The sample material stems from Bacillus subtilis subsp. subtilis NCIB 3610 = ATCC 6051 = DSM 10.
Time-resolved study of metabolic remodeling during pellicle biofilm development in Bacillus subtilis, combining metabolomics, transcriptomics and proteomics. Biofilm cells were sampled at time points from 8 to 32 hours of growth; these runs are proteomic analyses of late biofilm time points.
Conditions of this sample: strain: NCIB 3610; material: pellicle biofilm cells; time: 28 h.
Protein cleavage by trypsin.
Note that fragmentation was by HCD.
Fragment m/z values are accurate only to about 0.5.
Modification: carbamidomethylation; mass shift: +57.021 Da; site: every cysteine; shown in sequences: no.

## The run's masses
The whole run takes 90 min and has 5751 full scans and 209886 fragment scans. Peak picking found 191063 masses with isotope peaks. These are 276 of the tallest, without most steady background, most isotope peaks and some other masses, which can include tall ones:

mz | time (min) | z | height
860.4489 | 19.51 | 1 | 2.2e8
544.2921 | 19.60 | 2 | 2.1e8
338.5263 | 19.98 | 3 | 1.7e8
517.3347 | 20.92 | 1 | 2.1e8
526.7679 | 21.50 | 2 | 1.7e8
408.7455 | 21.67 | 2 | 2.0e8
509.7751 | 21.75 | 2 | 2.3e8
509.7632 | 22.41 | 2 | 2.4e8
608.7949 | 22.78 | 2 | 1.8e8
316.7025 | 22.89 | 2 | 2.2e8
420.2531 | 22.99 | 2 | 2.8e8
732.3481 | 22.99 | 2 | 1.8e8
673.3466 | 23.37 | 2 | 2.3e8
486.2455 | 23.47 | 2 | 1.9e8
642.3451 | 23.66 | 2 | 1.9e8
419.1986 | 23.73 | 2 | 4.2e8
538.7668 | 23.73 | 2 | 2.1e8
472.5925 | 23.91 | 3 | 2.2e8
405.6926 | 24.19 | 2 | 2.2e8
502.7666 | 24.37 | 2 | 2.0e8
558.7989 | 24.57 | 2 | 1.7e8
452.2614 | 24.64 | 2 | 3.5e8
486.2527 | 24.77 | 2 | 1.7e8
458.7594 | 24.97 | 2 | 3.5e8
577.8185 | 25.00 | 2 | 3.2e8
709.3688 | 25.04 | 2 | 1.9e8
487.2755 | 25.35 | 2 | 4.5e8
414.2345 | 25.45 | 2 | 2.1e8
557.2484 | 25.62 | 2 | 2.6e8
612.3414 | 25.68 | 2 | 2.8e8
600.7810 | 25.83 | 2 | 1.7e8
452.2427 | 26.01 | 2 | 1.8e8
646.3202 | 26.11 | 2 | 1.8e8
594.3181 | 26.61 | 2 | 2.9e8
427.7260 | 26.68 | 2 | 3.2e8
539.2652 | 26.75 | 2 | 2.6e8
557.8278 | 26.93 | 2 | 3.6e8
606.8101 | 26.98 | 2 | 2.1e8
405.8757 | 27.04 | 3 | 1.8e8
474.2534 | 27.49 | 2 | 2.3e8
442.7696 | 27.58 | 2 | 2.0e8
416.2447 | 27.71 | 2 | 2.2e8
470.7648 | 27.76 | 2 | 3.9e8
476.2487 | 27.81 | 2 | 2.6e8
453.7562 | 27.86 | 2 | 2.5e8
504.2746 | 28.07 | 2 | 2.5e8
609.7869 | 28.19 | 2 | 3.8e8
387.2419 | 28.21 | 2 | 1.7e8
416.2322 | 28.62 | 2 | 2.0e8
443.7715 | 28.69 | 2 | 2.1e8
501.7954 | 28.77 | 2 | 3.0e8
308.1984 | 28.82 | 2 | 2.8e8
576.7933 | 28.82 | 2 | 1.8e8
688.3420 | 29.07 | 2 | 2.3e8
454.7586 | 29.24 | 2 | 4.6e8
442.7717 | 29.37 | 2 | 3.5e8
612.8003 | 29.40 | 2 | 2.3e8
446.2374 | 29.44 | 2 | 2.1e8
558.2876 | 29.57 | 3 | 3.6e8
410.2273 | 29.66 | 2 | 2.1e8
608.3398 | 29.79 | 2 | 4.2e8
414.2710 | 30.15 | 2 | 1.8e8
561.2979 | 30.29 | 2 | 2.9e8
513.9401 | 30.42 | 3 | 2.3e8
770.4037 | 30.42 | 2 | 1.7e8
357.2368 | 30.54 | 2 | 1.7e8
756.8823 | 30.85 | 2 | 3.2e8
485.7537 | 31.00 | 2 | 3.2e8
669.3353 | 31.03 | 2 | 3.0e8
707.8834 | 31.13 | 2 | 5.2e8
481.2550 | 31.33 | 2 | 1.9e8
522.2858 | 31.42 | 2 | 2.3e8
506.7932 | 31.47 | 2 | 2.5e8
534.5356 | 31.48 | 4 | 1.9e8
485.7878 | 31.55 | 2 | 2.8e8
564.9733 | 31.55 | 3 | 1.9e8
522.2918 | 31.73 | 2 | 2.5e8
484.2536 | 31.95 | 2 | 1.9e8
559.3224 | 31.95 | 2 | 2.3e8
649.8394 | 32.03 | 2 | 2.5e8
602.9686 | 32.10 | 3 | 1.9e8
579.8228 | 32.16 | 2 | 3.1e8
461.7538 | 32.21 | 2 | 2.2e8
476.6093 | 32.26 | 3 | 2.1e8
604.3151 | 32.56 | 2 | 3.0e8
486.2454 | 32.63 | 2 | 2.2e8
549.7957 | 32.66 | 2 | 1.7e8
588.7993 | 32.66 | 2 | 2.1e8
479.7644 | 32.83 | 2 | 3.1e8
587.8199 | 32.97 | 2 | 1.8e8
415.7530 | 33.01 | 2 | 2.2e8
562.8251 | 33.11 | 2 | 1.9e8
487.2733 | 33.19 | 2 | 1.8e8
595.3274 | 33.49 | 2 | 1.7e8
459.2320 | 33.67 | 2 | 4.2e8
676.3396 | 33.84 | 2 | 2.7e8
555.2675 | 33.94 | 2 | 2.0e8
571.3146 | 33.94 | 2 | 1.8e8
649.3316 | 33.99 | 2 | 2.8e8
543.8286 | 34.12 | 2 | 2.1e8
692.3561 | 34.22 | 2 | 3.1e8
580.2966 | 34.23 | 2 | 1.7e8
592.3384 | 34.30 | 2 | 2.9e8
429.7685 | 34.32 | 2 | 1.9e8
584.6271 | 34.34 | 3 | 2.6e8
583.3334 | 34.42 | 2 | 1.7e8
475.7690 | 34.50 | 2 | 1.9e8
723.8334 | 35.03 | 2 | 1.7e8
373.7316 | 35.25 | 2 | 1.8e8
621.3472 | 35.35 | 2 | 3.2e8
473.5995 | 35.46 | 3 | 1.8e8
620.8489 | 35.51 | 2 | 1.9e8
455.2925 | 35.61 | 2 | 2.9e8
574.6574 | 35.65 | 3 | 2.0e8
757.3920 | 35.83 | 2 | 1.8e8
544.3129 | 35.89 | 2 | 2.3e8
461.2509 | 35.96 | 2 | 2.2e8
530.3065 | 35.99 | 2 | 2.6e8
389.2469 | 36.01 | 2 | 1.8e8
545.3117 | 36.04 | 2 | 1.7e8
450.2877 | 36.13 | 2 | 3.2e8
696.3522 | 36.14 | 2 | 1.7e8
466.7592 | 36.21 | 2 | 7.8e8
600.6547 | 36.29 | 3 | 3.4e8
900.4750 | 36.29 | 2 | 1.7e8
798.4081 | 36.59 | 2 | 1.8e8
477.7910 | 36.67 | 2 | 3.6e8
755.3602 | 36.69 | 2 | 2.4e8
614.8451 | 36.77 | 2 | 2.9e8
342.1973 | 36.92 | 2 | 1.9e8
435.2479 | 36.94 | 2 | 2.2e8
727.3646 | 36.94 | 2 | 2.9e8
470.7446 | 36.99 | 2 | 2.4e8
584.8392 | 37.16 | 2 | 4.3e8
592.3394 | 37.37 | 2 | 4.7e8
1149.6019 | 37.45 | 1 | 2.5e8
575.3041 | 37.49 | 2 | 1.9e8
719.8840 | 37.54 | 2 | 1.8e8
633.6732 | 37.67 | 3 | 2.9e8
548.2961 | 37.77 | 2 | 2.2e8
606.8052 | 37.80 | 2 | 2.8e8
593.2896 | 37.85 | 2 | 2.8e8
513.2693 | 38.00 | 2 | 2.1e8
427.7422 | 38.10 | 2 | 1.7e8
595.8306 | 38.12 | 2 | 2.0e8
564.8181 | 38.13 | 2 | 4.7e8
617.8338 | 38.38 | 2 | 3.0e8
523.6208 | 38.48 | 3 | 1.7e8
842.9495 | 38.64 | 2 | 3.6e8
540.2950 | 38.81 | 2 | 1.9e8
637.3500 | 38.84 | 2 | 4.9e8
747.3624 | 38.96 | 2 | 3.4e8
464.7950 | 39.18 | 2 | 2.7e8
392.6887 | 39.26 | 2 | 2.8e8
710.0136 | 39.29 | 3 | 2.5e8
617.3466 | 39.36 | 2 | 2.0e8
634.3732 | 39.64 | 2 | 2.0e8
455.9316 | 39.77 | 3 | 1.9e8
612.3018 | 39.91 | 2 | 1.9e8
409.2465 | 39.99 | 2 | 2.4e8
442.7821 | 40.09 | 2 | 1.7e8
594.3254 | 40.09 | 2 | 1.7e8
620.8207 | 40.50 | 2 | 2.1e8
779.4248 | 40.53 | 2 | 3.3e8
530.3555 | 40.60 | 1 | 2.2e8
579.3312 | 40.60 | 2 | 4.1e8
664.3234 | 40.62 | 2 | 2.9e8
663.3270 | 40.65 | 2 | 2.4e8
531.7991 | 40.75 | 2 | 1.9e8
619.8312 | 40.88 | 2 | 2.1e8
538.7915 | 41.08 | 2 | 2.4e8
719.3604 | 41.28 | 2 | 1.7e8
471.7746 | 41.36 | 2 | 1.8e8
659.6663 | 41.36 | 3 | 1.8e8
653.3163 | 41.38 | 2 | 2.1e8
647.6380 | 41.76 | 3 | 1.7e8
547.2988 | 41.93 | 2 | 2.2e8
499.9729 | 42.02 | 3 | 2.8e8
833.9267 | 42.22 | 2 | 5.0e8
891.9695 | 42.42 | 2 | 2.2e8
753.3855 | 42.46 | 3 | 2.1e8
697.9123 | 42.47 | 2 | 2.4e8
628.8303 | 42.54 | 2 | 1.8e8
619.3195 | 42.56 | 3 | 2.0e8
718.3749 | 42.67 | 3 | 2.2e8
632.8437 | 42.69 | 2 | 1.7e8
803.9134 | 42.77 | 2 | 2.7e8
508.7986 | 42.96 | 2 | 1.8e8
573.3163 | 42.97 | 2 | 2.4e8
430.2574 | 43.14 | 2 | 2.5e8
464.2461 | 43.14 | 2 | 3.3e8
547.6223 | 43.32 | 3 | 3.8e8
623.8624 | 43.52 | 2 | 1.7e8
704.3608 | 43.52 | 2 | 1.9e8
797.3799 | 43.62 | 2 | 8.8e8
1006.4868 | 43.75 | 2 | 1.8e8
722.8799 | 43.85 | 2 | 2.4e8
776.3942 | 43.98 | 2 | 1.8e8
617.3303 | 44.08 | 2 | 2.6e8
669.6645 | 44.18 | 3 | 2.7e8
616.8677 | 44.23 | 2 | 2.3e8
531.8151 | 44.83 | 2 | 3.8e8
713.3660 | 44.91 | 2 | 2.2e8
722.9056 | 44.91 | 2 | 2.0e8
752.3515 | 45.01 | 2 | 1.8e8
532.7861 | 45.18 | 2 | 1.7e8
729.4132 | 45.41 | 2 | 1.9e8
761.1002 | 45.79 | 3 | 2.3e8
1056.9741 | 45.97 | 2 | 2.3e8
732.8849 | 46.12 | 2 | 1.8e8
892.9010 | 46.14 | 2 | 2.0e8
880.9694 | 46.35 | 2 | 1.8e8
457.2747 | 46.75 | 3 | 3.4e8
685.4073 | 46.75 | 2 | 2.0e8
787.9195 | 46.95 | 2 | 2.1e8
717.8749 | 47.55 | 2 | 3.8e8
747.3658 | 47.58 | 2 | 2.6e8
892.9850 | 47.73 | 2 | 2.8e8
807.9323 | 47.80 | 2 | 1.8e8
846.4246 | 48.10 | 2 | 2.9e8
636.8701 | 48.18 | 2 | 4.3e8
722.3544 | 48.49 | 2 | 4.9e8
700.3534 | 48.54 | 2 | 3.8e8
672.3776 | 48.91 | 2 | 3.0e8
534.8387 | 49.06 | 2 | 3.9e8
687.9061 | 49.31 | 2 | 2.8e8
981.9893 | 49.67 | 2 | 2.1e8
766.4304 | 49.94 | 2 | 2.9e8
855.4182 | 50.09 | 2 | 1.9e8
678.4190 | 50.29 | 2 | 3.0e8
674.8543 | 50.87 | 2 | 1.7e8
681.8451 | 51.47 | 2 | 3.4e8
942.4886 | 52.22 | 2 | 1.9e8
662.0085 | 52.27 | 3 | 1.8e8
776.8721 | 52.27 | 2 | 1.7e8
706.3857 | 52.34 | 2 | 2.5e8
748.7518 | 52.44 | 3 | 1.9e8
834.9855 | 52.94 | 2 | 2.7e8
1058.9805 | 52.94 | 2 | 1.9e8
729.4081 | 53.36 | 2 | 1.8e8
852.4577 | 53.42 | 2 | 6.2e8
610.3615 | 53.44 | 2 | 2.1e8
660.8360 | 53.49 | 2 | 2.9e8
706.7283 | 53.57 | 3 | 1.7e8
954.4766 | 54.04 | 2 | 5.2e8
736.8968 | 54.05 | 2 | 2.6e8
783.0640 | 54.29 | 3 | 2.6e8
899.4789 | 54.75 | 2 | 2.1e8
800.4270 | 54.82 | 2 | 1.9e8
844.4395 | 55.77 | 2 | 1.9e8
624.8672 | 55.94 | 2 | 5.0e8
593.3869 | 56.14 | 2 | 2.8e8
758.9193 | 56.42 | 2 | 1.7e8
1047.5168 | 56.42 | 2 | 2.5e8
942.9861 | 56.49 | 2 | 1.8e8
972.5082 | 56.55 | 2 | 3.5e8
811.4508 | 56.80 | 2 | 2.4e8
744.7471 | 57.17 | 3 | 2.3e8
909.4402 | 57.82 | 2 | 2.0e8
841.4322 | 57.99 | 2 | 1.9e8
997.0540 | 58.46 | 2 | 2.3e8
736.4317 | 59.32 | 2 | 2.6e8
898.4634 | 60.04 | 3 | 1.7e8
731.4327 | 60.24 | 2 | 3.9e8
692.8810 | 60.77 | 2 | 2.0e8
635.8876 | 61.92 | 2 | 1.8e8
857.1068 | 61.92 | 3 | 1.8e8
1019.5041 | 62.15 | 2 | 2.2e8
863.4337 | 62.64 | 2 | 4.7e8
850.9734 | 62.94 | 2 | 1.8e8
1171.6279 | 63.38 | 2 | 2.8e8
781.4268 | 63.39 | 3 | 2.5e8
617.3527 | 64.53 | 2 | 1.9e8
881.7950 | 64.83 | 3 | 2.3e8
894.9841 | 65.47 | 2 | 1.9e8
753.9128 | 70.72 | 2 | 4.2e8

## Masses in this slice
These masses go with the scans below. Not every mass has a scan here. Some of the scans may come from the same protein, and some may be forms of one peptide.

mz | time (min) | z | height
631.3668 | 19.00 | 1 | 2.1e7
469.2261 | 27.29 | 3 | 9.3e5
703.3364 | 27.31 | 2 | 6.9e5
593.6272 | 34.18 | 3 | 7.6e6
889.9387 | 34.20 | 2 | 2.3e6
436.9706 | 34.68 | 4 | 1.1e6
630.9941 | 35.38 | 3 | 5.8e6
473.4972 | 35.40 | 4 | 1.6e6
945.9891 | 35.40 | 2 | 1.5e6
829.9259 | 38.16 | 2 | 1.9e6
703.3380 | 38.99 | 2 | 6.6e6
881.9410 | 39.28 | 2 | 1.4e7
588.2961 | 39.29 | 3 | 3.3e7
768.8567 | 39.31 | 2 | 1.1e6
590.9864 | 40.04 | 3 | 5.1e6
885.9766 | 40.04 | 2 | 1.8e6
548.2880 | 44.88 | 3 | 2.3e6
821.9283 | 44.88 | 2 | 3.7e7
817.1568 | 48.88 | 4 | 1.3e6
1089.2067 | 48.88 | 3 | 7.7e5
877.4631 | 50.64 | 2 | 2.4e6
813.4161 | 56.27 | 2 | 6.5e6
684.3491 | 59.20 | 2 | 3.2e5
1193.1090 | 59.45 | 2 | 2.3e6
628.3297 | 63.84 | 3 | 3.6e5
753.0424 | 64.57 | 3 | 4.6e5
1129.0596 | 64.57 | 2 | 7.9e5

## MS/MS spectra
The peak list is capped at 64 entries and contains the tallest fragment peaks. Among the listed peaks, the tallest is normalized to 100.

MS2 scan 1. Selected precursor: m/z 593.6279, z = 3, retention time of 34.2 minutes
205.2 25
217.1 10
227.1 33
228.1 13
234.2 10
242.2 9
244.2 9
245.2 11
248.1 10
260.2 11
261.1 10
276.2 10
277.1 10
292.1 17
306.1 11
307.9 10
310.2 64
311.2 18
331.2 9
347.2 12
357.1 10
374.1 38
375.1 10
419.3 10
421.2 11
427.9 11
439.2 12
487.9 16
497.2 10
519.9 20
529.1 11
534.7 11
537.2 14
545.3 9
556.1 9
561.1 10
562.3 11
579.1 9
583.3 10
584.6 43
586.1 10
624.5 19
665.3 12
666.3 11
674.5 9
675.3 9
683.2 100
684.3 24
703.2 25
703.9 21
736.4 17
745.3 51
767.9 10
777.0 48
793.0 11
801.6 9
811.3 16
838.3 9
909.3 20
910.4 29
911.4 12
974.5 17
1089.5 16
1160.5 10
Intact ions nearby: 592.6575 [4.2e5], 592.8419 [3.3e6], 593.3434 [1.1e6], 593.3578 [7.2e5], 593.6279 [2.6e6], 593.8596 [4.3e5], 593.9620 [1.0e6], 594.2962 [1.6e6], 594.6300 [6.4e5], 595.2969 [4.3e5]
Assignment: LIM[+15.9949]GTSADYKPFEYK
Confidence: 99%
Fragment matches: {"b2": 227.1, "y2-H2O": 292.1, "y2": 310.2, "b3": 374.1, "b3+i": 375.1, "y3-H2O": 421.2, "y3": 439.2, "y7^2": 487.9, "y8^2": 545.3, "y14^3": 556.1, "y4": 586.1, "y10^2": 624.5, "y5-H2O": 665.3, "y5": 683.2, "y5+i": 684.3, "y12^2": 703.2, "y13^2": 777.0, "y6": 811.3, "y7": 974.5, "y8": 1089.5, "y9": 1160.5}

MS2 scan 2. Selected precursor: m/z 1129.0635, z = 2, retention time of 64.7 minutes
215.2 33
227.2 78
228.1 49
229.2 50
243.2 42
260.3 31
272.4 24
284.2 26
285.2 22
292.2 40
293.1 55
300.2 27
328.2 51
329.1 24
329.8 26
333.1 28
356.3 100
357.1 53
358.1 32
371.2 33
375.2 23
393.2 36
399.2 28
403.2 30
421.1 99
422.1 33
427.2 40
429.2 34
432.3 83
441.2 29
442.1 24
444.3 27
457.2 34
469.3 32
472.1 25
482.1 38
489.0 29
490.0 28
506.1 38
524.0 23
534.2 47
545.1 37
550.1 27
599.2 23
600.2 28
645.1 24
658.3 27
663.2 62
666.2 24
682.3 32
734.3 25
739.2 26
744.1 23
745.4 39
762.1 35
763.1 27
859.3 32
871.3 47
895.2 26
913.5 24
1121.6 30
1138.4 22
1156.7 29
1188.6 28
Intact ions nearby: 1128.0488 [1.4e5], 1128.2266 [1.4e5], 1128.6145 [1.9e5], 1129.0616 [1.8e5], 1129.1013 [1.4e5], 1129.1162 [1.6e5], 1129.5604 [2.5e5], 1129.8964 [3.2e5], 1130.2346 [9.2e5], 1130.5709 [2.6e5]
Assignment: AGYEIEVQDMDFNSLITALK
Confidence: 99%
Fragment matches: {"y2": 260.3, "b3": 292.2, "b4-H2O": 403.2, "b4": 421.1, "b4+i": 422.1, "y4": 432.3, "b5": 534.2, "y5": 545.1, "b6-H2O": 645.1, "y6": 658.3, "b6": 663.2, "a7": 734.3, "b7-H2O": 744.1, "y7": 745.4, "b7": 762.1, "y8": 859.3, "y10": 1121.6}

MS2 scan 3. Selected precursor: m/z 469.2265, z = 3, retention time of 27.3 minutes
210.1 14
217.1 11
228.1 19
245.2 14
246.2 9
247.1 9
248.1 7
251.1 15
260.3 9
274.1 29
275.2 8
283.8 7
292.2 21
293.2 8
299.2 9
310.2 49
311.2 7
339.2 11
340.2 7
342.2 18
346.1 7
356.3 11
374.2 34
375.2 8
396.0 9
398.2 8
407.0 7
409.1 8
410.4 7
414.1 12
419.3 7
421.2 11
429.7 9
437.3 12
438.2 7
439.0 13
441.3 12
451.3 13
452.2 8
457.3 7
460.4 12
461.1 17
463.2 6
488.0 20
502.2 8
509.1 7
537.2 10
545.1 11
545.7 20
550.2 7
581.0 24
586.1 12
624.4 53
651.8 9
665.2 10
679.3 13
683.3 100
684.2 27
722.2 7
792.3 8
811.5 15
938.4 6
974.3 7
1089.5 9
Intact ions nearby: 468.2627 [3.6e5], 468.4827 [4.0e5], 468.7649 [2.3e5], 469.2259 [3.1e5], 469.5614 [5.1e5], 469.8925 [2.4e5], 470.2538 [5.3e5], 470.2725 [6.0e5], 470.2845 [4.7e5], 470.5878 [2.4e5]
Relative to scan 1, the neutral mass is about 373.20 Da lighter. The peaks in common include scan 1's y4, y5, y6, y7, y7^2, y8, y8^2 and y10^2.
Assignment: GTSADYKPFEYK
Confidence: 99%
Fragment matches: {"b3-H2O": 228.1, "y2-H2O": 292.2, "b4-H2O": 299.2, "y2": 310.2, "y5^2": 342.2, "b5-H2O": 414.1, "y3-H2O": 421.2, "y3": 439.0, "p-H2O^3": 463.2, "y7^2": 488.0, "y8^2": 545.7, "y9^2": 581.0, "y4": 586.1, "y10^2": 624.4, "y5-H2O": 665.2, "y5": 683.3, "y5+i": 684.2, "y6": 811.5, "y7": 974.3, "y8": 1089.5}

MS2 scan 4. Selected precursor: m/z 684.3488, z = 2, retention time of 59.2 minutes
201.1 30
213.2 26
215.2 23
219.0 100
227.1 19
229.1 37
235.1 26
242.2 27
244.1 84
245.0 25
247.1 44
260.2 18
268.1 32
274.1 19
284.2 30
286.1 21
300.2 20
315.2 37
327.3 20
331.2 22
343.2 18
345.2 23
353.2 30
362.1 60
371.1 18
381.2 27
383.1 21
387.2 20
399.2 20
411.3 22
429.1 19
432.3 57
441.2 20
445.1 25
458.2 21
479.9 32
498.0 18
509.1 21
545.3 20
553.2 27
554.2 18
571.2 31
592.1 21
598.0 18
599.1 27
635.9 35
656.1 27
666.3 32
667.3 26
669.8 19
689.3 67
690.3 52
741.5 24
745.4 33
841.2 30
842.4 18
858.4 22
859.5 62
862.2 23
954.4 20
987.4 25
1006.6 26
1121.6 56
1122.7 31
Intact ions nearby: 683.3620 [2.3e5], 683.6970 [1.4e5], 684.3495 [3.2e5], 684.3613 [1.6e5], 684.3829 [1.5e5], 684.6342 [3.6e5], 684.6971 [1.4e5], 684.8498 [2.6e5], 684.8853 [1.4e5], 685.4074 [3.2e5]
Against scan 2, the neutral mass is about 889.43 Da lighter. The peaks in common include that scan's y2, y4, y5, y7, y8 and y10.
Assignment: DMDFNSLITALK
Confidence: 99%
Fragment matches: {"a2": 219.0, "b2-H2O": 229.1, "y2-H2O": 242.2, "b2": 247.1, "y2": 260.2, "y3": 331.2, "b3": 362.1, "y4": 432.3, "b4": 509.1, "y5": 545.3, "y7": 745.4, "y8": 859.5, "y9": 1006.6, "y10": 1121.6, "y10+i": 1122.7}

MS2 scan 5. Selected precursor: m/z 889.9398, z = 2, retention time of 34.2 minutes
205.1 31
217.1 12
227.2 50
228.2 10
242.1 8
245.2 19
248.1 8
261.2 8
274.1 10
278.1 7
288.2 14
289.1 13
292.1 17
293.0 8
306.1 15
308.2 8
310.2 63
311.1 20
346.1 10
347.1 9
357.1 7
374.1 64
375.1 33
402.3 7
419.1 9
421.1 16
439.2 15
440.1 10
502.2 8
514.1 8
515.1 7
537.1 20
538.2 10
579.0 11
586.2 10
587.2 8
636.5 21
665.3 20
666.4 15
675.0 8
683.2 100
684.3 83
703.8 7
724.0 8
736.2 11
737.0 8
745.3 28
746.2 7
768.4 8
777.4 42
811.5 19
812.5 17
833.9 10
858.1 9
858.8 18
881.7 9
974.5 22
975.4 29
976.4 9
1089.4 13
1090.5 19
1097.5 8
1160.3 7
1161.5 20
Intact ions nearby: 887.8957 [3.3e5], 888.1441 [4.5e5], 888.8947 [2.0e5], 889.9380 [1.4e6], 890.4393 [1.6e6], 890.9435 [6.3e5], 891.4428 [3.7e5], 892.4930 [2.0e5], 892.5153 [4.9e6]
The same neutral mass as scan 1, at another charge and at about the same time. Recurring here: that scan's b3, y2, y3, y4, y5, y6, y7 and y8.
Assignment: LIM[+15.9949]GTSADYKPFEYK
Confidence: 99%
Fragment matches: {"b2": 227.2, "y2-H2O": 292.1, "y2": 310.2, "a3": 346.1, "b3-NH3": 357.1, "b3": 374.1, "y3": 439.2, "y4": 586.2, "y11^2": 675.0, "y5": 683.2, "y12^2": 703.8, "y6": 811.5, "y7": 974.5, "y8": 1089.4}

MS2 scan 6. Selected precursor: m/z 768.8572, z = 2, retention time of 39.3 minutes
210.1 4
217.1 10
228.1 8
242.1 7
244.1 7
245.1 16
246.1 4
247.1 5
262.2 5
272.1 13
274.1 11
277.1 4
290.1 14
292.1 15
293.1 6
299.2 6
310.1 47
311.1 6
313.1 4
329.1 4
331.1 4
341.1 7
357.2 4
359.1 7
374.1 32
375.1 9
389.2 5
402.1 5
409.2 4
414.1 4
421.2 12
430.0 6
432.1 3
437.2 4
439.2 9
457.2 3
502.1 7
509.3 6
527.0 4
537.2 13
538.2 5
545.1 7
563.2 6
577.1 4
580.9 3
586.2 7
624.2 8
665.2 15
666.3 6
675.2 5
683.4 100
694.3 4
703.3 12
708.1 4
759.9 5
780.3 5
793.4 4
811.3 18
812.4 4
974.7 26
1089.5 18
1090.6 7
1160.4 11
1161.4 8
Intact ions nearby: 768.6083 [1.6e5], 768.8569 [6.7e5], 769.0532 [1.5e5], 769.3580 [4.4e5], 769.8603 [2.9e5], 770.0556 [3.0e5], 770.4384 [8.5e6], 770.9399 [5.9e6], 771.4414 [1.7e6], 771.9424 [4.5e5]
Compared with scan 3, the neutral mass is about 131.04 Da heavier. Recurring here: that scan's y3, y4, y5, y6, y7, y8, y9^2 and y10^2.
Assignment: MGTSADYKPFEYK
Confidence: 99%
Fragment matches: {"a3": 262.2, "b3-H2O": 272.1, "b3": 290.1, "y2-H2O": 292.1, "y2": 310.1, "b4-H2O": 359.1, "y3-H2O": 421.2, "y3": 439.2, "b6": 563.2, "y9^2": 580.9, "y4": 586.2, "y10^2": 624.2, "y5-H2O": 665.2, "y5": 683.4, "y12^2": 703.3, "b7-H2O": 708.1, "p-H2O^2": 759.9, "y6-H2O": 793.4, "y6": 811.3, "y6+i": 812.4, "y7": 974.7, "y8": 1089.5, "y8+i": 1090.6, "y9": 1160.4, "y9+i": 1161.4}

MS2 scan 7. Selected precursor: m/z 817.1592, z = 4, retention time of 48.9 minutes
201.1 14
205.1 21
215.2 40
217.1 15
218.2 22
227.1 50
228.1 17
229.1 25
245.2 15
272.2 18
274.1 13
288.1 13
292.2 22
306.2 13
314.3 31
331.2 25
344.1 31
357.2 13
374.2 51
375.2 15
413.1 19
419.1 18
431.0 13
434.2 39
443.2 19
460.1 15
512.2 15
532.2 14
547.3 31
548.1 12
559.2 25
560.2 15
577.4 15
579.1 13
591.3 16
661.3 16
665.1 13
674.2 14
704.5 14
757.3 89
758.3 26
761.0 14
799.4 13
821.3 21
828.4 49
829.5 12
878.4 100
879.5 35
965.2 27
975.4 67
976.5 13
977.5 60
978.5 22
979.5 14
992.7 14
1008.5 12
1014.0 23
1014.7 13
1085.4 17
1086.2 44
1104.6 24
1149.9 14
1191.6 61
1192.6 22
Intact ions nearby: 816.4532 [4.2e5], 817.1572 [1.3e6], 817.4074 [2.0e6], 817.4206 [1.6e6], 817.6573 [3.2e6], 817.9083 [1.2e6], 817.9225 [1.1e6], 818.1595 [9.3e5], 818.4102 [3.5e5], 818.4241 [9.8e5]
Assignment: LIM[+15.9949]GTSADYKPFEYKEGDNIVGFDVELAK
Confidence: 99%
Fragment matches: {"y2-NH3": 201.1, "y2": 218.2, "b2": 227.1, "y3": 331.2, "b3": 374.2, "b3+i": 375.2, "b4-H2O": 413.1, "y4-NH3": 443.2, "y4": 460.1, "b5": 532.2, "y5": 559.2, "a6": 591.3, "y6": 674.2, "y7 or y21^3": 821.3, "y8": 878.4, "y8+i": 879.5, "y9": 977.5, "y9+i": 978.5, "y19^2": 1085.4, "y20^2": 1149.9}

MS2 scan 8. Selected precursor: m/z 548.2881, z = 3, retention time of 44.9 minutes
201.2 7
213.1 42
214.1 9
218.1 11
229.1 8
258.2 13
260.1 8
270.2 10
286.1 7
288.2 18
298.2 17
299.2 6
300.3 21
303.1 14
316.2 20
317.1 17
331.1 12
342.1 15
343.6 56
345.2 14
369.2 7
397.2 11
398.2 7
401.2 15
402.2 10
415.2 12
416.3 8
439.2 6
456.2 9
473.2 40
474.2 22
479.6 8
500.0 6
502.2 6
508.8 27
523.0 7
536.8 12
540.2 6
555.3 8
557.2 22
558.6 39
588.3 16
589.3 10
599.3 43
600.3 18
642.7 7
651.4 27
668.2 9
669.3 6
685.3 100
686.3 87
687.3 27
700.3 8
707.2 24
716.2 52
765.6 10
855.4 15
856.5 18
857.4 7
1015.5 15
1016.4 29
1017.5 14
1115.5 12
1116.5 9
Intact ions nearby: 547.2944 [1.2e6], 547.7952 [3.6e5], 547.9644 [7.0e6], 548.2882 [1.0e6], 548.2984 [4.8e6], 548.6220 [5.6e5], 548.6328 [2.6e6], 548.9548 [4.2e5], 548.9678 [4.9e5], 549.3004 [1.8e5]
Assignment: QVDLVLSGMTPTPER
Confidence: 99%
Fragment matches: {"y3^2": 201.2, "y2-H2O": 286.1, "y5^2": 300.3, "b7-H2O^2": 369.2, "y3": 401.2, "b4-NH3": 439.2, "b4": 456.2, "y4": 502.2, "b10^2": 523.0, "b5": 555.3, "y5": 599.3, "y5+i": 600.3, "b6": 668.2, "y6": 700.3}

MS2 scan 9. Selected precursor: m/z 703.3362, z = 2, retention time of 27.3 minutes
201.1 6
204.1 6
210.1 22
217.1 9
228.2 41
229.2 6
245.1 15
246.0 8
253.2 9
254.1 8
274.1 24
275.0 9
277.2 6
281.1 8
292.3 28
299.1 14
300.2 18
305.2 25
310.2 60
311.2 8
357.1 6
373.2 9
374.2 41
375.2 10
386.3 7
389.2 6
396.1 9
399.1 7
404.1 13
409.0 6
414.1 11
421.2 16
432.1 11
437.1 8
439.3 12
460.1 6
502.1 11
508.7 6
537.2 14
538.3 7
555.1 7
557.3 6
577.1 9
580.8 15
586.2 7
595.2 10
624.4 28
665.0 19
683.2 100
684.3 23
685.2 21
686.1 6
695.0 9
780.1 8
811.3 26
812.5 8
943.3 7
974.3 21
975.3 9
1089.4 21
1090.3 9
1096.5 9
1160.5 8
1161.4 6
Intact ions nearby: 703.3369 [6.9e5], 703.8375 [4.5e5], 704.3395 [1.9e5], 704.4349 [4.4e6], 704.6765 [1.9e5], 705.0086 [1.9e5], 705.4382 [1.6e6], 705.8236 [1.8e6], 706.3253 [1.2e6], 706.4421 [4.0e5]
Same neutral mass as scan 3, at another charge and at about the same time. The peaks in common include scan 3's y3, y4, y5, y6, y7, y8, y9^2 and y10^2.
Assignment: GTSADYKPFEYK
Confidence: 99%
Fragment matches: {"b3-H2O": 228.2, "b4-H2O": 299.1, "y2": 310.2, "a5": 404.1, "b5-H2O": 414.1, "y3-H2O": 421.2, "b5": 432.1, "y3": 439.3, "b6-H2O": 577.1, "y9^2": 580.8, "y4": 586.2, "b6": 595.2, "y10^2": 624.4, "y5": 683.2, "y5+i": 684.3, "y6": 811.3, "y6+i": 812.5, "y7": 974.3, "y7+i": 975.3, "y8": 1089.4, "y8+i": 1090.3, "b10": 1096.5, "y9": 1160.5, "y9+i": 1161.4}

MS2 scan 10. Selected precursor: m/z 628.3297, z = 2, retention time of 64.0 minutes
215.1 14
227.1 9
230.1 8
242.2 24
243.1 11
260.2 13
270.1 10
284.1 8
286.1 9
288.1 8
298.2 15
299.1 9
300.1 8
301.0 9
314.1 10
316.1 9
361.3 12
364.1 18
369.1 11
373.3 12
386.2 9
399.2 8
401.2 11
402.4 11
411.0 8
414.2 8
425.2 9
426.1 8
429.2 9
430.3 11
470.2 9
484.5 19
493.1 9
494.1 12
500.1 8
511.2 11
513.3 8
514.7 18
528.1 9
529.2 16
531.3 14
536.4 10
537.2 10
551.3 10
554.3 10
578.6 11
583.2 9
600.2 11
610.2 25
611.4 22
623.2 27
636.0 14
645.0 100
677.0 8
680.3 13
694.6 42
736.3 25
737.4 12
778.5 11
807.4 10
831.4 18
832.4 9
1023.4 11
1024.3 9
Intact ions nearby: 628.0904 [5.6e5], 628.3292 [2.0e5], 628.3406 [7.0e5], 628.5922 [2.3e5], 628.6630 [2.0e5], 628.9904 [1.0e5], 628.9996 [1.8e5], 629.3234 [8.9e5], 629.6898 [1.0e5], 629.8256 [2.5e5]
Assignment: no peptide assigned

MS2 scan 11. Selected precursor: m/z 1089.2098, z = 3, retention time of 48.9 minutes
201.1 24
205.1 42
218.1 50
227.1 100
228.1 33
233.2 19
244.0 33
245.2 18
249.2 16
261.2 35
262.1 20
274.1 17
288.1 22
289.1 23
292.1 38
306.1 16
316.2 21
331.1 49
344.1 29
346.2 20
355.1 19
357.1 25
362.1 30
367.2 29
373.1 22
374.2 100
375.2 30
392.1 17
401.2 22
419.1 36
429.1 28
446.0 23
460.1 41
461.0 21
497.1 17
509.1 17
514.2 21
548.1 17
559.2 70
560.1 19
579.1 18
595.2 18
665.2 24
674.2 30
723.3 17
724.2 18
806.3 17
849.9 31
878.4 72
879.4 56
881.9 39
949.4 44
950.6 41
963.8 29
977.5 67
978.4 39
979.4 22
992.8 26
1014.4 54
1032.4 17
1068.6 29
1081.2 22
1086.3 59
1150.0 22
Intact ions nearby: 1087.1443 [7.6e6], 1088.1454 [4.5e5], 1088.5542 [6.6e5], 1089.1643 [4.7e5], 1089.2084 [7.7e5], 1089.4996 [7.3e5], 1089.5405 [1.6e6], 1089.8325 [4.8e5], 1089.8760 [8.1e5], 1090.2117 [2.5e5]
Same neutral mass as scan 7, in a different charge state and at about the same time. The peaks in common include that scan's y2, y3, y4, y5, y6, y8, y9 and y20^2.
Assignment: LIM[+15.9949]GTSADYKPFEYKEGDNIVGFDVELAK
Confidence: 90%
Fragment matches: {"y2-NH3": 201.1, "y2": 218.1, "b2": 227.1, "y3": 331.1, "a3": 346.2, "b3": 374.2, "b3+i": 375.2, "y4": 460.1, "b5-H2O": 514.2, "y5": 559.2, "y5+i": 560.1, "y6": 674.2, "y19^3": 724.2, "y8": 878.4, "y17^2": 963.8, "y9": 977.5, "y9+i": 978.4, "y20^2": 1150.0}

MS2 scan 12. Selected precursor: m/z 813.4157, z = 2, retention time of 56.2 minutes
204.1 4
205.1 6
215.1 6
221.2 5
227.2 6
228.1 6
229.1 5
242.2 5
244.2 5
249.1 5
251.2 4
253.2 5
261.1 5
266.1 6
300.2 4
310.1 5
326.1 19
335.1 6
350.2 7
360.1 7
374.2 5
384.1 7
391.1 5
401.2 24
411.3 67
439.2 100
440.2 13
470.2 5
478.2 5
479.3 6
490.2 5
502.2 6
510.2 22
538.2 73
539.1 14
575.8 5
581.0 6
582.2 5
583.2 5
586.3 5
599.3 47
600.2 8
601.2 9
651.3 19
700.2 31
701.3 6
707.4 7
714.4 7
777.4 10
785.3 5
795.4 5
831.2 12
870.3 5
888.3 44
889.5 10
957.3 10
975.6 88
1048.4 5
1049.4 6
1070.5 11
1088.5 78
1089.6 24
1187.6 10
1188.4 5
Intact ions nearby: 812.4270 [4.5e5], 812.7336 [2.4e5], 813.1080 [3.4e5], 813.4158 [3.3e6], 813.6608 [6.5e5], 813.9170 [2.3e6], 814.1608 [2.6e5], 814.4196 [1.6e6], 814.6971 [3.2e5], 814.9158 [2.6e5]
Compared with scan 8, the neutral mass is about 17.03 Da lighter. Recurring here: that scan's y3, y4, y5 and y6. Shifted by that mass: that scan's b4 to 439.2, b5 to 538.2, b6 to 651.3.
Assignment: [-17.0265]-QVDLVLSGMTPTPER
Confidence: 99%
Fragment matches: {"b3": 326.1, "y3-NH3": 384.1, "y3": 401.2, "b4": 439.2, "b4+i": 440.2, "y4": 502.2, "a5": 510.2, "b5": 538.2, "b5+i": 539.1, "y5": 599.3, "y5+i": 600.2, "b6": 651.3, "y6": 700.2, "y6+i": 701.3, "b8-H2O": 777.4, "b8": 795.4, "y7": 831.2, "y8-H2O": 870.3, "y8": 888.3, "y8+i": 889.5, "y9-H2O": 957.3, "y9": 975.6, "y10-H2O": 1070.5, "y10": 1088.5, "y10+i": 1089.6, "y11": 1187.6, "y11+i": 1188.4}

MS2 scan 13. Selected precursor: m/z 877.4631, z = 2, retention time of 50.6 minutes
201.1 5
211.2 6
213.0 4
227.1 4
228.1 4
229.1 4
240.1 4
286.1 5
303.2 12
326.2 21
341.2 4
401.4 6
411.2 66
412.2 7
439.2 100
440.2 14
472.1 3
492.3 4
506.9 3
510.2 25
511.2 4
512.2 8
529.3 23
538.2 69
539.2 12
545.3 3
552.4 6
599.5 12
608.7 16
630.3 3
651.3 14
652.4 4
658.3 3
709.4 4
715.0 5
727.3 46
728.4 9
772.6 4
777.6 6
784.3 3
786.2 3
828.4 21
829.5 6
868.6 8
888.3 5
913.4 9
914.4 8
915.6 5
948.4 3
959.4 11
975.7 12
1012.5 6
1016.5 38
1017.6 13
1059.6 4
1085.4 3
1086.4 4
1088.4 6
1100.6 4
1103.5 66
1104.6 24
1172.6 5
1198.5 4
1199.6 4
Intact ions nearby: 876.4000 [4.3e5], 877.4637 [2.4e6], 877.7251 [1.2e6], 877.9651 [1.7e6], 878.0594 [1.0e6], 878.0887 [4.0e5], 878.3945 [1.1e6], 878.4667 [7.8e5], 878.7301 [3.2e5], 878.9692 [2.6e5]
Against scan 12, the neutral mass is about 128.09 Da heavier. The peaks in common include that scan's b3, b4, b5 and b6. Moved by the same mass: that scan's y3 to 529.3 (y4 here), y4 to 630.3 (y5 here), y5 to 727.3 (y6 here), y6 to 828.4 (y7 here), y7 to 959.4 (y8 here).
Assignment: [-17.0265]-QVDLVLSGMTPTPERK
Confidence: 99%
Fragment matches: {"b2": 211.2, "y2-NH3": 286.1, "y2": 303.2, "b3": 326.2, "a4": 411.2, "b4": 439.2, "b4+i": 440.2, "a5": 510.2, "y4-NH3": 512.2, "y4": 529.3, "b5": 538.2, "b5+i": 539.2, "y10^2": 552.4, "y11^2": 608.7, "y5": 630.3, "b6": 651.3, "b6+i": 652.4, "y12^2": 658.3, "y6-H2O": 709.4, "y13^2": 715.0, "y6": 727.3, "y6+i": 728.4, "y7": 828.4, "y7+i": 829.5, "p-H2O^2": 868.6, "y8": 959.4, "y9": 1016.5, "y9+i": 1017.6, "y10-H2O": 1085.4, "y10-NH3": 1086.4, "y10": 1103.5, "y10+i": 1104.6, "y11-H2O": 1198.5, "y11-NH3": 1199.6}

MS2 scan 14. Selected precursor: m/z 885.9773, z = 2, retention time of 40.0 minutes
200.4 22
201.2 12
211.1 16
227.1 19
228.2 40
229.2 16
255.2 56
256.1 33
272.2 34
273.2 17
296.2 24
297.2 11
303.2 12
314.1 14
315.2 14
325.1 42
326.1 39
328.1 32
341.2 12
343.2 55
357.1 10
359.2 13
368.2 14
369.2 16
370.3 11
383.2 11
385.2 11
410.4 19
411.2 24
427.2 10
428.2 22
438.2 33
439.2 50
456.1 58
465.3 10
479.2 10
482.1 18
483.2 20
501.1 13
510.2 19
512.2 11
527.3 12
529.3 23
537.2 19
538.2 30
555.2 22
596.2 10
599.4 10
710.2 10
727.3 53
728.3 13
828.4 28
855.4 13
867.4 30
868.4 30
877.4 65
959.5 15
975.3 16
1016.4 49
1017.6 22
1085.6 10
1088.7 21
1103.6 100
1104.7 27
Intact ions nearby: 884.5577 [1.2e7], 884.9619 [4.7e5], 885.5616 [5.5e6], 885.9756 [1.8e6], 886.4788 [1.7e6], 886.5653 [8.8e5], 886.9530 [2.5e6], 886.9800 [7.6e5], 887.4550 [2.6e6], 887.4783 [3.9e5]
Compared with scan 13, the neutral mass is about 17.03 Da heavier. Recurring here: scan 13's y2, y4, y6, y7, y8, y9 and y10. Moved by the same mass: that scan's b2 to 228.2, b3 to 343.2, b4 to 456.1, b5 to 555.2.
Assignment: QVDLVLSGMTPTPERK
Confidence: 99%
Fragment matches: {"b2-NH3": 211.1, "b2": 228.2, "y2": 303.2, "b3-H2O": 325.1, "b3": 343.2, "a4": 428.2, "b4-H2O": 438.2, "b4-NH3": 439.2, "b4": 456.1, "y4-NH3": 512.2, "a5": 527.3, "y4": 529.3, "b5-H2O": 537.2, "b5-NH3": 538.2, "b5": 555.2, "y6": 727.3, "y6+i": 728.3, "y7": 828.4, "p-H2O^2": 877.4, "y8": 959.5, "y9": 1016.4, "y9+i": 1017.6, "y10": 1103.6, "y10+i": 1104.7}

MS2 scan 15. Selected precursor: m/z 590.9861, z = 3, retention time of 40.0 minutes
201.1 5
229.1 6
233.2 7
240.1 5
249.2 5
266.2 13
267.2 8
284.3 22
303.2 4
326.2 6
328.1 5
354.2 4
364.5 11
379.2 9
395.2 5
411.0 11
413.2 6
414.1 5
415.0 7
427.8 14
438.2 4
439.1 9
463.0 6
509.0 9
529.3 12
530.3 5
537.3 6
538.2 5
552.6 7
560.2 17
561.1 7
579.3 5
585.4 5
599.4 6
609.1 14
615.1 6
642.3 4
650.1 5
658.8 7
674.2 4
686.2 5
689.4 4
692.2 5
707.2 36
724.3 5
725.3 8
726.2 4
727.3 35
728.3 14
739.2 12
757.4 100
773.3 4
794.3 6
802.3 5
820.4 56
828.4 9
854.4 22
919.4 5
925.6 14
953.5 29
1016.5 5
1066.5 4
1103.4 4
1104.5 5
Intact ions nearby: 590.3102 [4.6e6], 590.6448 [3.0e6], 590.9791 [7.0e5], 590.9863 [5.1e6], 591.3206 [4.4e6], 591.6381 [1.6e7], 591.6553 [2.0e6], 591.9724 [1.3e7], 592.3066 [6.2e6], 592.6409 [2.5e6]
Same neutral mass as scan 14, at another charge and at about the same time. The peaks in common include that scan's y2, y4, y6, y7, y9 and y10.
Assignment: QVDLVLSGMTPTPERK
Confidence: 99%
Fragment matches: {"y2": 303.2, "b3-NH3": 326.2, "y6^2": 364.5, "b4-H2O": 438.2, "b4-NH3 or y12^3": 439.1, "y9^2": 509.0, "y4": 529.3, "y4+i": 530.3, "b5-H2O": 537.3, "y11^2": 609.1, "y6": 727.3, "y6+i": 728.3, "b8-H2O": 794.3, "y7": 828.4, "y9": 1016.5, "y10": 1103.4}

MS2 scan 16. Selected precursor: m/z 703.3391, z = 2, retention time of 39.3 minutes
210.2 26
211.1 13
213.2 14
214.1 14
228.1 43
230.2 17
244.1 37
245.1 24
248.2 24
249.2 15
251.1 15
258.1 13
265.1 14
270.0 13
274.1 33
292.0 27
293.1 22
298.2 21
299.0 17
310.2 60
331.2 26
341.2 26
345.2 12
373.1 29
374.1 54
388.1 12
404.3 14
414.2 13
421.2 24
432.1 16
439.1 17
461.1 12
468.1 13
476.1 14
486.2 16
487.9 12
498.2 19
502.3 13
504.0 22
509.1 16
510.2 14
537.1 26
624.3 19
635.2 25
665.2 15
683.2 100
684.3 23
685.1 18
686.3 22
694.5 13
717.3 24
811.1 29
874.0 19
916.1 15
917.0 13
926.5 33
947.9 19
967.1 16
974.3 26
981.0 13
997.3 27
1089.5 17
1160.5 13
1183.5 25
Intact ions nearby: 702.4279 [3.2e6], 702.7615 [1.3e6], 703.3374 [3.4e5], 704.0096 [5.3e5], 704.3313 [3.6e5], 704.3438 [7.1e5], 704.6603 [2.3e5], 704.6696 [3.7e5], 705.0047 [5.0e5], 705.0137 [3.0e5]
The same precursor as scan 9, but 12 min later. Recurring here: scan 9's b5, y2, y3, y5, y7, y8, y9 and y10^2.
Assignment: GTSADYKPFEYK
Confidence: 99%
Fragment matches: {"b3-H2O": 228.1, "y2-H2O": 292.0, "y2": 310.2, "b5": 432.1, "y3": 439.1, "y7^2": 487.9, "y10^2": 624.3, "y5-H2O": 665.2, "y5": 683.2, "y5+i": 684.3, "p-H2O^2": 694.5, "y7": 974.3, "y8": 1089.5, "y9": 1160.5}

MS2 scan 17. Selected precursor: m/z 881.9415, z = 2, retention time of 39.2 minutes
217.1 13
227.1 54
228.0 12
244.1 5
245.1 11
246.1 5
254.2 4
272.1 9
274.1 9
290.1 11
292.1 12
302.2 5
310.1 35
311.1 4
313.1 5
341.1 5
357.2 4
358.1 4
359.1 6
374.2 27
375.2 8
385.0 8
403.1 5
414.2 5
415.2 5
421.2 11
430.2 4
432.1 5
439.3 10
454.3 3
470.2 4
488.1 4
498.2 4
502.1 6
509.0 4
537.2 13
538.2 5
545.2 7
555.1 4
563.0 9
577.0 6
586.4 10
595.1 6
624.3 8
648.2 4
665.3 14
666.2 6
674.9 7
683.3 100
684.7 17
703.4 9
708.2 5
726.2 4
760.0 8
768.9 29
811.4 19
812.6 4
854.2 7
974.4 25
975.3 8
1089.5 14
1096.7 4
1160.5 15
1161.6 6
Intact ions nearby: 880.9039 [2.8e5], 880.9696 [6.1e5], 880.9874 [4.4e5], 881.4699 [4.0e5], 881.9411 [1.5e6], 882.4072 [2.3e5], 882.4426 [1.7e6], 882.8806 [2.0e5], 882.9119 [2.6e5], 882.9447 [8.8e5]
Relative to scan 1, this peptide measures about 15.99 Da lighter. Recurring here: that scan's y5, y6, y7, y8, y8^2, y9, y10^2 and y12^2. Shifted by that mass, divided by the ion's charge: that scan's b3 to 358.1, y13^2 to 768.9.
Assignment: LIMGTSADYKPFEYK
Confidence: 99%
Fragment matches: {"b2": 227.1, "y2-H2O": 292.1, "y2": 310.1, "b3": 358.1, "b4": 415.2, "y3-H2O": 421.2, "y3": 439.3, "b5-H2O": 498.2, "y8^2": 545.2, "y4": 586.4, "y10^2": 624.3, "y5-H2O": 665.3, "y11^2": 674.9, "y5": 683.3, "y12^2": 703.4, "y13^2": 768.9, "y6": 811.4, "y7": 974.4, "y7+i": 975.3, "y8": 1089.5, "y9": 1160.5, "y9+i": 1161.6}

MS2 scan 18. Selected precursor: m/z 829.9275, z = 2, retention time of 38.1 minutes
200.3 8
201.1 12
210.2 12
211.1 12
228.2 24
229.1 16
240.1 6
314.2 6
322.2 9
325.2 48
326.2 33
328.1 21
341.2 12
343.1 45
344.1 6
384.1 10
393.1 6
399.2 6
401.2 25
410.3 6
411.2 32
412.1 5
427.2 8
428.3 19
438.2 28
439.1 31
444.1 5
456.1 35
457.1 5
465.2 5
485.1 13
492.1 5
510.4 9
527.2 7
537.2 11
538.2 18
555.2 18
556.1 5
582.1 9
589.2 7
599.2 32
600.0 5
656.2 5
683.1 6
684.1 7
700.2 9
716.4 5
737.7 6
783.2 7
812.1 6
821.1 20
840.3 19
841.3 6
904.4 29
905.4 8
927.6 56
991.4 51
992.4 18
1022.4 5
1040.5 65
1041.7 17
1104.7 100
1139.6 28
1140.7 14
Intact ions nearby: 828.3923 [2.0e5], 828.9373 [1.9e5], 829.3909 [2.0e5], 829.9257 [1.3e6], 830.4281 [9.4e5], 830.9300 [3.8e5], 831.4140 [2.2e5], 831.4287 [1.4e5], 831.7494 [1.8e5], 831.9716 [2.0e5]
Relative to scan 8, this peptide measures about 16.00 Da heavier. Recurring here: scan 8's b4, b5, y3, y5 and y6.
Assignment: QVDLVLSGM[+15.9949]TPTPER
Confidence: 99%
Fragment matches: {"b2-H2O": 210.2, "b2": 228.2, "b3-H2O": 325.2, "b3": 343.1, "y3-NH3": 384.1, "y3": 401.2, "a4": 428.3, "b4-H2O": 438.2, "b4-NH3": 439.1, "b4": 456.1, "b4+i": 457.1, "y4-NH3": 485.1, "a5": 527.2, "b5-H2O": 537.2, "b5-NH3": 538.2, "b5": 555.2, "b5+i": 556.1, "y5": 599.2, "y5+i": 600.0, "y6-NH3": 683.1, "y6": 700.2, "y13^2": 716.4, "p-H2O^2": 821.1, "y8": 904.4, "y8+i": 905.4, "y9": 991.4, "y9+i": 992.4, "y10": 1104.7, "b11-H2O": 1139.6, "b11-H2O+i": 1140.7}

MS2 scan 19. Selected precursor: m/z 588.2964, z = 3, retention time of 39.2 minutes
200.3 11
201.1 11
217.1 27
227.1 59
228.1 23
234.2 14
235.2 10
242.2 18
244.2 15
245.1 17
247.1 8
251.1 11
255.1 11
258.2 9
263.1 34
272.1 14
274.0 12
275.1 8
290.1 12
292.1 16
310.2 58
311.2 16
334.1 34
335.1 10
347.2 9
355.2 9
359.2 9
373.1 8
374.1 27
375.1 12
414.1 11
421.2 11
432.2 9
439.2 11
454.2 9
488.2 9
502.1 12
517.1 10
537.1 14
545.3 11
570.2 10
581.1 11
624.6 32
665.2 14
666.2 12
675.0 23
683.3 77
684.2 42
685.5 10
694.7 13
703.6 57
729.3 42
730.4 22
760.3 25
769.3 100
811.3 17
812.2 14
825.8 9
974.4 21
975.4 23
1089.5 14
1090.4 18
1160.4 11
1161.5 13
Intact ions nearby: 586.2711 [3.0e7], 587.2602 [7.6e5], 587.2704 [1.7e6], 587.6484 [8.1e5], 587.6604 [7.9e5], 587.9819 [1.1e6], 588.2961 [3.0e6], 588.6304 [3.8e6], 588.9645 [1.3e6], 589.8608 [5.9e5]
The same neutral mass as scan 17, in a different charge state and at about the same time. Recurring here: scan 17's y7, y8, y8^2, y9, y10^2, y11^2, y12^2 and y13^2.
Assignment: LIMGTSADYKPFEYK
Confidence: 99%
Fragment matches: {"b2": 227.1, "y2-H2O": 292.1, "y2": 310.2, "y3": 439.2, "y7^2 or a5": 488.2, "y8^2": 545.3, "y10^2": 624.6, "y5-H2O": 665.2, "y11^2": 675.0, "y5": 683.3, "y5+i": 684.2, "y12^2": 703.6, "y13^2": 769.3, "y6": 811.3, "y14^2": 825.8, "y7": 974.4, "y8": 1089.5, "y9": 1160.4}

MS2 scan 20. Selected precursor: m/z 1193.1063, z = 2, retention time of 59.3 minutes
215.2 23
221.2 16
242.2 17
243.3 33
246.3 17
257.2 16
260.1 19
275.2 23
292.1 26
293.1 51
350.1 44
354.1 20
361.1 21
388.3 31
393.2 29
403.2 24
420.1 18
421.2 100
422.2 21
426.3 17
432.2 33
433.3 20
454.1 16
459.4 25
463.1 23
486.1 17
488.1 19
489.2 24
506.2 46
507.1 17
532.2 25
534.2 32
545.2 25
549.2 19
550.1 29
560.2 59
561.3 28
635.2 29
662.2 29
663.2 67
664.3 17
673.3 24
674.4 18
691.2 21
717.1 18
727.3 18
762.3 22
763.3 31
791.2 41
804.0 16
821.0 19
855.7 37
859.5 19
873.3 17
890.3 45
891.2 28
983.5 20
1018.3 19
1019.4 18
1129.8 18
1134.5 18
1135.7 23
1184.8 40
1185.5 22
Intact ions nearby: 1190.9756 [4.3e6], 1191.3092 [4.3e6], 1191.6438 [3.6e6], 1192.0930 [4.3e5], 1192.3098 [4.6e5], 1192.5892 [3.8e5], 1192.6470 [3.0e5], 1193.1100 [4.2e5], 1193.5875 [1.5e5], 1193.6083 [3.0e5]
Assignment: unknown

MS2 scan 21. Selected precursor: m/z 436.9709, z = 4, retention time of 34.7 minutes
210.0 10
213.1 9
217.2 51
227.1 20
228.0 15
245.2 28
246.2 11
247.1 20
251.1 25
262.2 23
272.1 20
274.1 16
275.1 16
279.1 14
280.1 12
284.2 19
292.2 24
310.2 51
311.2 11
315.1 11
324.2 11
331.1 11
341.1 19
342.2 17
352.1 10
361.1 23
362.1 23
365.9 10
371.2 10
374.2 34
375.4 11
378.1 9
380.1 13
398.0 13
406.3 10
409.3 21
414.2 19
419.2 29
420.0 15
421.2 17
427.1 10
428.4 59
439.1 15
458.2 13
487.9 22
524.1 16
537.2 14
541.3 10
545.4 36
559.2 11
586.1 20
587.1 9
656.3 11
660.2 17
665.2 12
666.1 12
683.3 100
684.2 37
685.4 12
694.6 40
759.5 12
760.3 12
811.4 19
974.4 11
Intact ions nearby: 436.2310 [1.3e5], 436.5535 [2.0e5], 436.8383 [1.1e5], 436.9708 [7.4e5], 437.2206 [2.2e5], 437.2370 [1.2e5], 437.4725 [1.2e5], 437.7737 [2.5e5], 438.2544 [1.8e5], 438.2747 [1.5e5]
Assignment: LIMGT[-18.0106]SADYKPFEYK
Confidence: 50%
Lower-ranked matches: LIMGTS[-18.0106]ADYKPFEYK (prob. 30%); LIMGTSAD[-18.0106]YKPFEYK (prob. 5%)
Too few site-determining ions to place the modification firmly.
Fragment matches (top candidate): {"b2": 227.1, "y2-H2O": 292.2, "y2": 310.2, "y6^2": 406.3, "y3-H2O": 421.2, "y3": 439.1, "y7^2": 487.9, "y8^2": 545.4, "y4": 586.1, "y4+i": 587.1, "b7": 656.3, "y5": 683.3, "y5+i": 684.2, "y12^2": 694.6, "y6": 811.4, "y7": 974.4}

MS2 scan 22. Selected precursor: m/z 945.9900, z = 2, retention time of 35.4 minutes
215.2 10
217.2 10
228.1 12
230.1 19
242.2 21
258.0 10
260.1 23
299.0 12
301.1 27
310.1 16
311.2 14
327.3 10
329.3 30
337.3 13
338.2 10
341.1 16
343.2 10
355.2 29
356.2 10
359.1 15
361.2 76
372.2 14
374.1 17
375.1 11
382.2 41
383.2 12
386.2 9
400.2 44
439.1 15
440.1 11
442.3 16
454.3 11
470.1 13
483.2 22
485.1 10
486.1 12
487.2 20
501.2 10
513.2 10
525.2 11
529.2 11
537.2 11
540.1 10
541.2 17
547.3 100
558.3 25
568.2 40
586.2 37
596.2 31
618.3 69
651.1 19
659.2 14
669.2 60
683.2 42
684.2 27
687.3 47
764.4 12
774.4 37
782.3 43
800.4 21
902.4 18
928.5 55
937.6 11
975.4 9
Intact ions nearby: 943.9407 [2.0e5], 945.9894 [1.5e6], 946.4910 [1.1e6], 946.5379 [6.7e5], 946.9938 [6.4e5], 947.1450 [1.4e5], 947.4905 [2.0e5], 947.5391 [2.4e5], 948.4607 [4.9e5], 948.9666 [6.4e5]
Relative to scan 17, the neutral mass is about 128.10 Da heavier. The peaks in common include that scan's y2, y3, y4 and y5. Moved by the same mass: that scan's b2 to 355.2 (b3 here), b3 to 486.1 (b4 here).
Assignment: KLIMGTSADYKPFEYK
Confidence: 99%
Fragment matches: {"b2": 242.2, "y2": 310.1, "a3": 327.3, "b3-H2O": 337.3, "b3": 355.2, "b3+i": 356.2, "y3": 439.1, "b4": 486.1, "b5-H2O": 525.2, "y4": 586.2, "y5": 683.2}

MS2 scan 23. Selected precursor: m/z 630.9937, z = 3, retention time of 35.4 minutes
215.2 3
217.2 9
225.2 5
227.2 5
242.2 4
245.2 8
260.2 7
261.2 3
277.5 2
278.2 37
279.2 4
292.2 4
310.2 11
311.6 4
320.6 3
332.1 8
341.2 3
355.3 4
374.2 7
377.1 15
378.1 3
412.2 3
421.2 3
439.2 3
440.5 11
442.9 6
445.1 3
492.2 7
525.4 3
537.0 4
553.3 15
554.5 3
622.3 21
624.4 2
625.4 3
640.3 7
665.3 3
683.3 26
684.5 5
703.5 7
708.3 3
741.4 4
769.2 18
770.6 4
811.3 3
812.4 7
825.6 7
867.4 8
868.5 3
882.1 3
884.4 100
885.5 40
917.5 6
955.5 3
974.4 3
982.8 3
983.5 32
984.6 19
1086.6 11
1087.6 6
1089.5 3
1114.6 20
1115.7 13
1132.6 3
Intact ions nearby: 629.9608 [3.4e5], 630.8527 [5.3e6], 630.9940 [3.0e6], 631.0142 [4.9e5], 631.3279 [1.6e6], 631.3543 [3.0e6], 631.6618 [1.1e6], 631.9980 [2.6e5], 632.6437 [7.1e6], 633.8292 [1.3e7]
Same neutral mass as scan 22, at another charge and at about the same time. The peaks in common include that scan's b2, b3, y2, y3 and y5.
Assignment: KLIMGTSADYKPFEYK
Confidence: 90%
Fragment matches: {"b2-NH3": 225.2, "b2": 242.2, "y2-H2O": 292.2, "y2": 310.2, "b3": 355.3, "y3-H2O": 421.2, "y3": 439.2, "b5-H2O": 525.4, "y10^2": 624.4, "y5-H2O": 665.3, "y5": 683.3, "y13^2": 769.2, "y6": 811.3, "y15^2": 882.1, "b9": 917.5, "y7": 974.4, "y8": 1089.5}

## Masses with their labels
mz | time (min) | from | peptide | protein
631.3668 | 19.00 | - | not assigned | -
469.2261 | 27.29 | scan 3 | GTSADYKPFEYK | artP
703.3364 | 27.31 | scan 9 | GTSADYKPFEYK | artP
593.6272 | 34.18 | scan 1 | LIM[+15.9949]GTSADYKPFEYK | artP
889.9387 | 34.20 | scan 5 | LIM[+15.9949]GTSADYKPFEYK | artP
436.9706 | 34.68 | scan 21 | LIMGT[-18.0106]SADYKPFEYK (site uncertain) | artP
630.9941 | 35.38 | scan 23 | KLIMGTSADYKPFEYK | artP
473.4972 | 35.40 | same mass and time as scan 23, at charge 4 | KLIMGTSADYKPFEYK | artP
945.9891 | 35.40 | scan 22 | KLIMGTSADYKPFEYK | artP
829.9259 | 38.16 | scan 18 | QVDLVLSGM[+15.9949]TPTPER | artP
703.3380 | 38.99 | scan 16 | GTSADYKPFEYK | artP
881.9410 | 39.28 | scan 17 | LIMGTSADYKPFEYK | artP
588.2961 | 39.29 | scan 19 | LIMGTSADYKPFEYK | artP
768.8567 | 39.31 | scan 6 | MGTSADYKPFEYK | artP
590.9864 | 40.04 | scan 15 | QVDLVLSGMTPTPERK | artP
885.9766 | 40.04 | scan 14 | QVDLVLSGMTPTPERK | artP
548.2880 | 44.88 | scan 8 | QVDLVLSGMTPTPER | artP
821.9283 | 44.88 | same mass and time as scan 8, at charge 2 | QVDLVLSGMTPTPER | artP
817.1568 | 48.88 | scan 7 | LIM[+15.9949]GTSADYKPFEYKEGDNIVGFDVELAK | artP
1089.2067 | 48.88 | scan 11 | LIM[+15.9949]GTSADYKPFEYKEGDNIVGFDVELAK | artP
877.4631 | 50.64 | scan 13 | [-17.0265]-QVDLVLSGMTPTPERK | artP
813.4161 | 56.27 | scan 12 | [-17.0265]-QVDLVLSGMTPTPER | artP
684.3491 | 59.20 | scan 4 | DMDFNSLITALK | artP
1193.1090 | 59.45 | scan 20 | not assigned | -
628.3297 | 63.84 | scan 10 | not assigned | -
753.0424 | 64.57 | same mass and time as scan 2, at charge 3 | AGYEIEVQDMDFNSLITALK | artP
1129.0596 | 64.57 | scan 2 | AGYEIEVQDMDFNSLITALK | artP

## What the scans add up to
- Scans 1, 2, 3, 4, 5, 6, 7, 8, 9, 11, 12, 13, 14, 15, 16, 17, 18, 19, 21, 22 and 23: 9 peptides of Arginine-binding extracellular protein ArtP (artP, P54535). These scans cover residues 33-62, 68-87 and 90-105 of its 255 residues.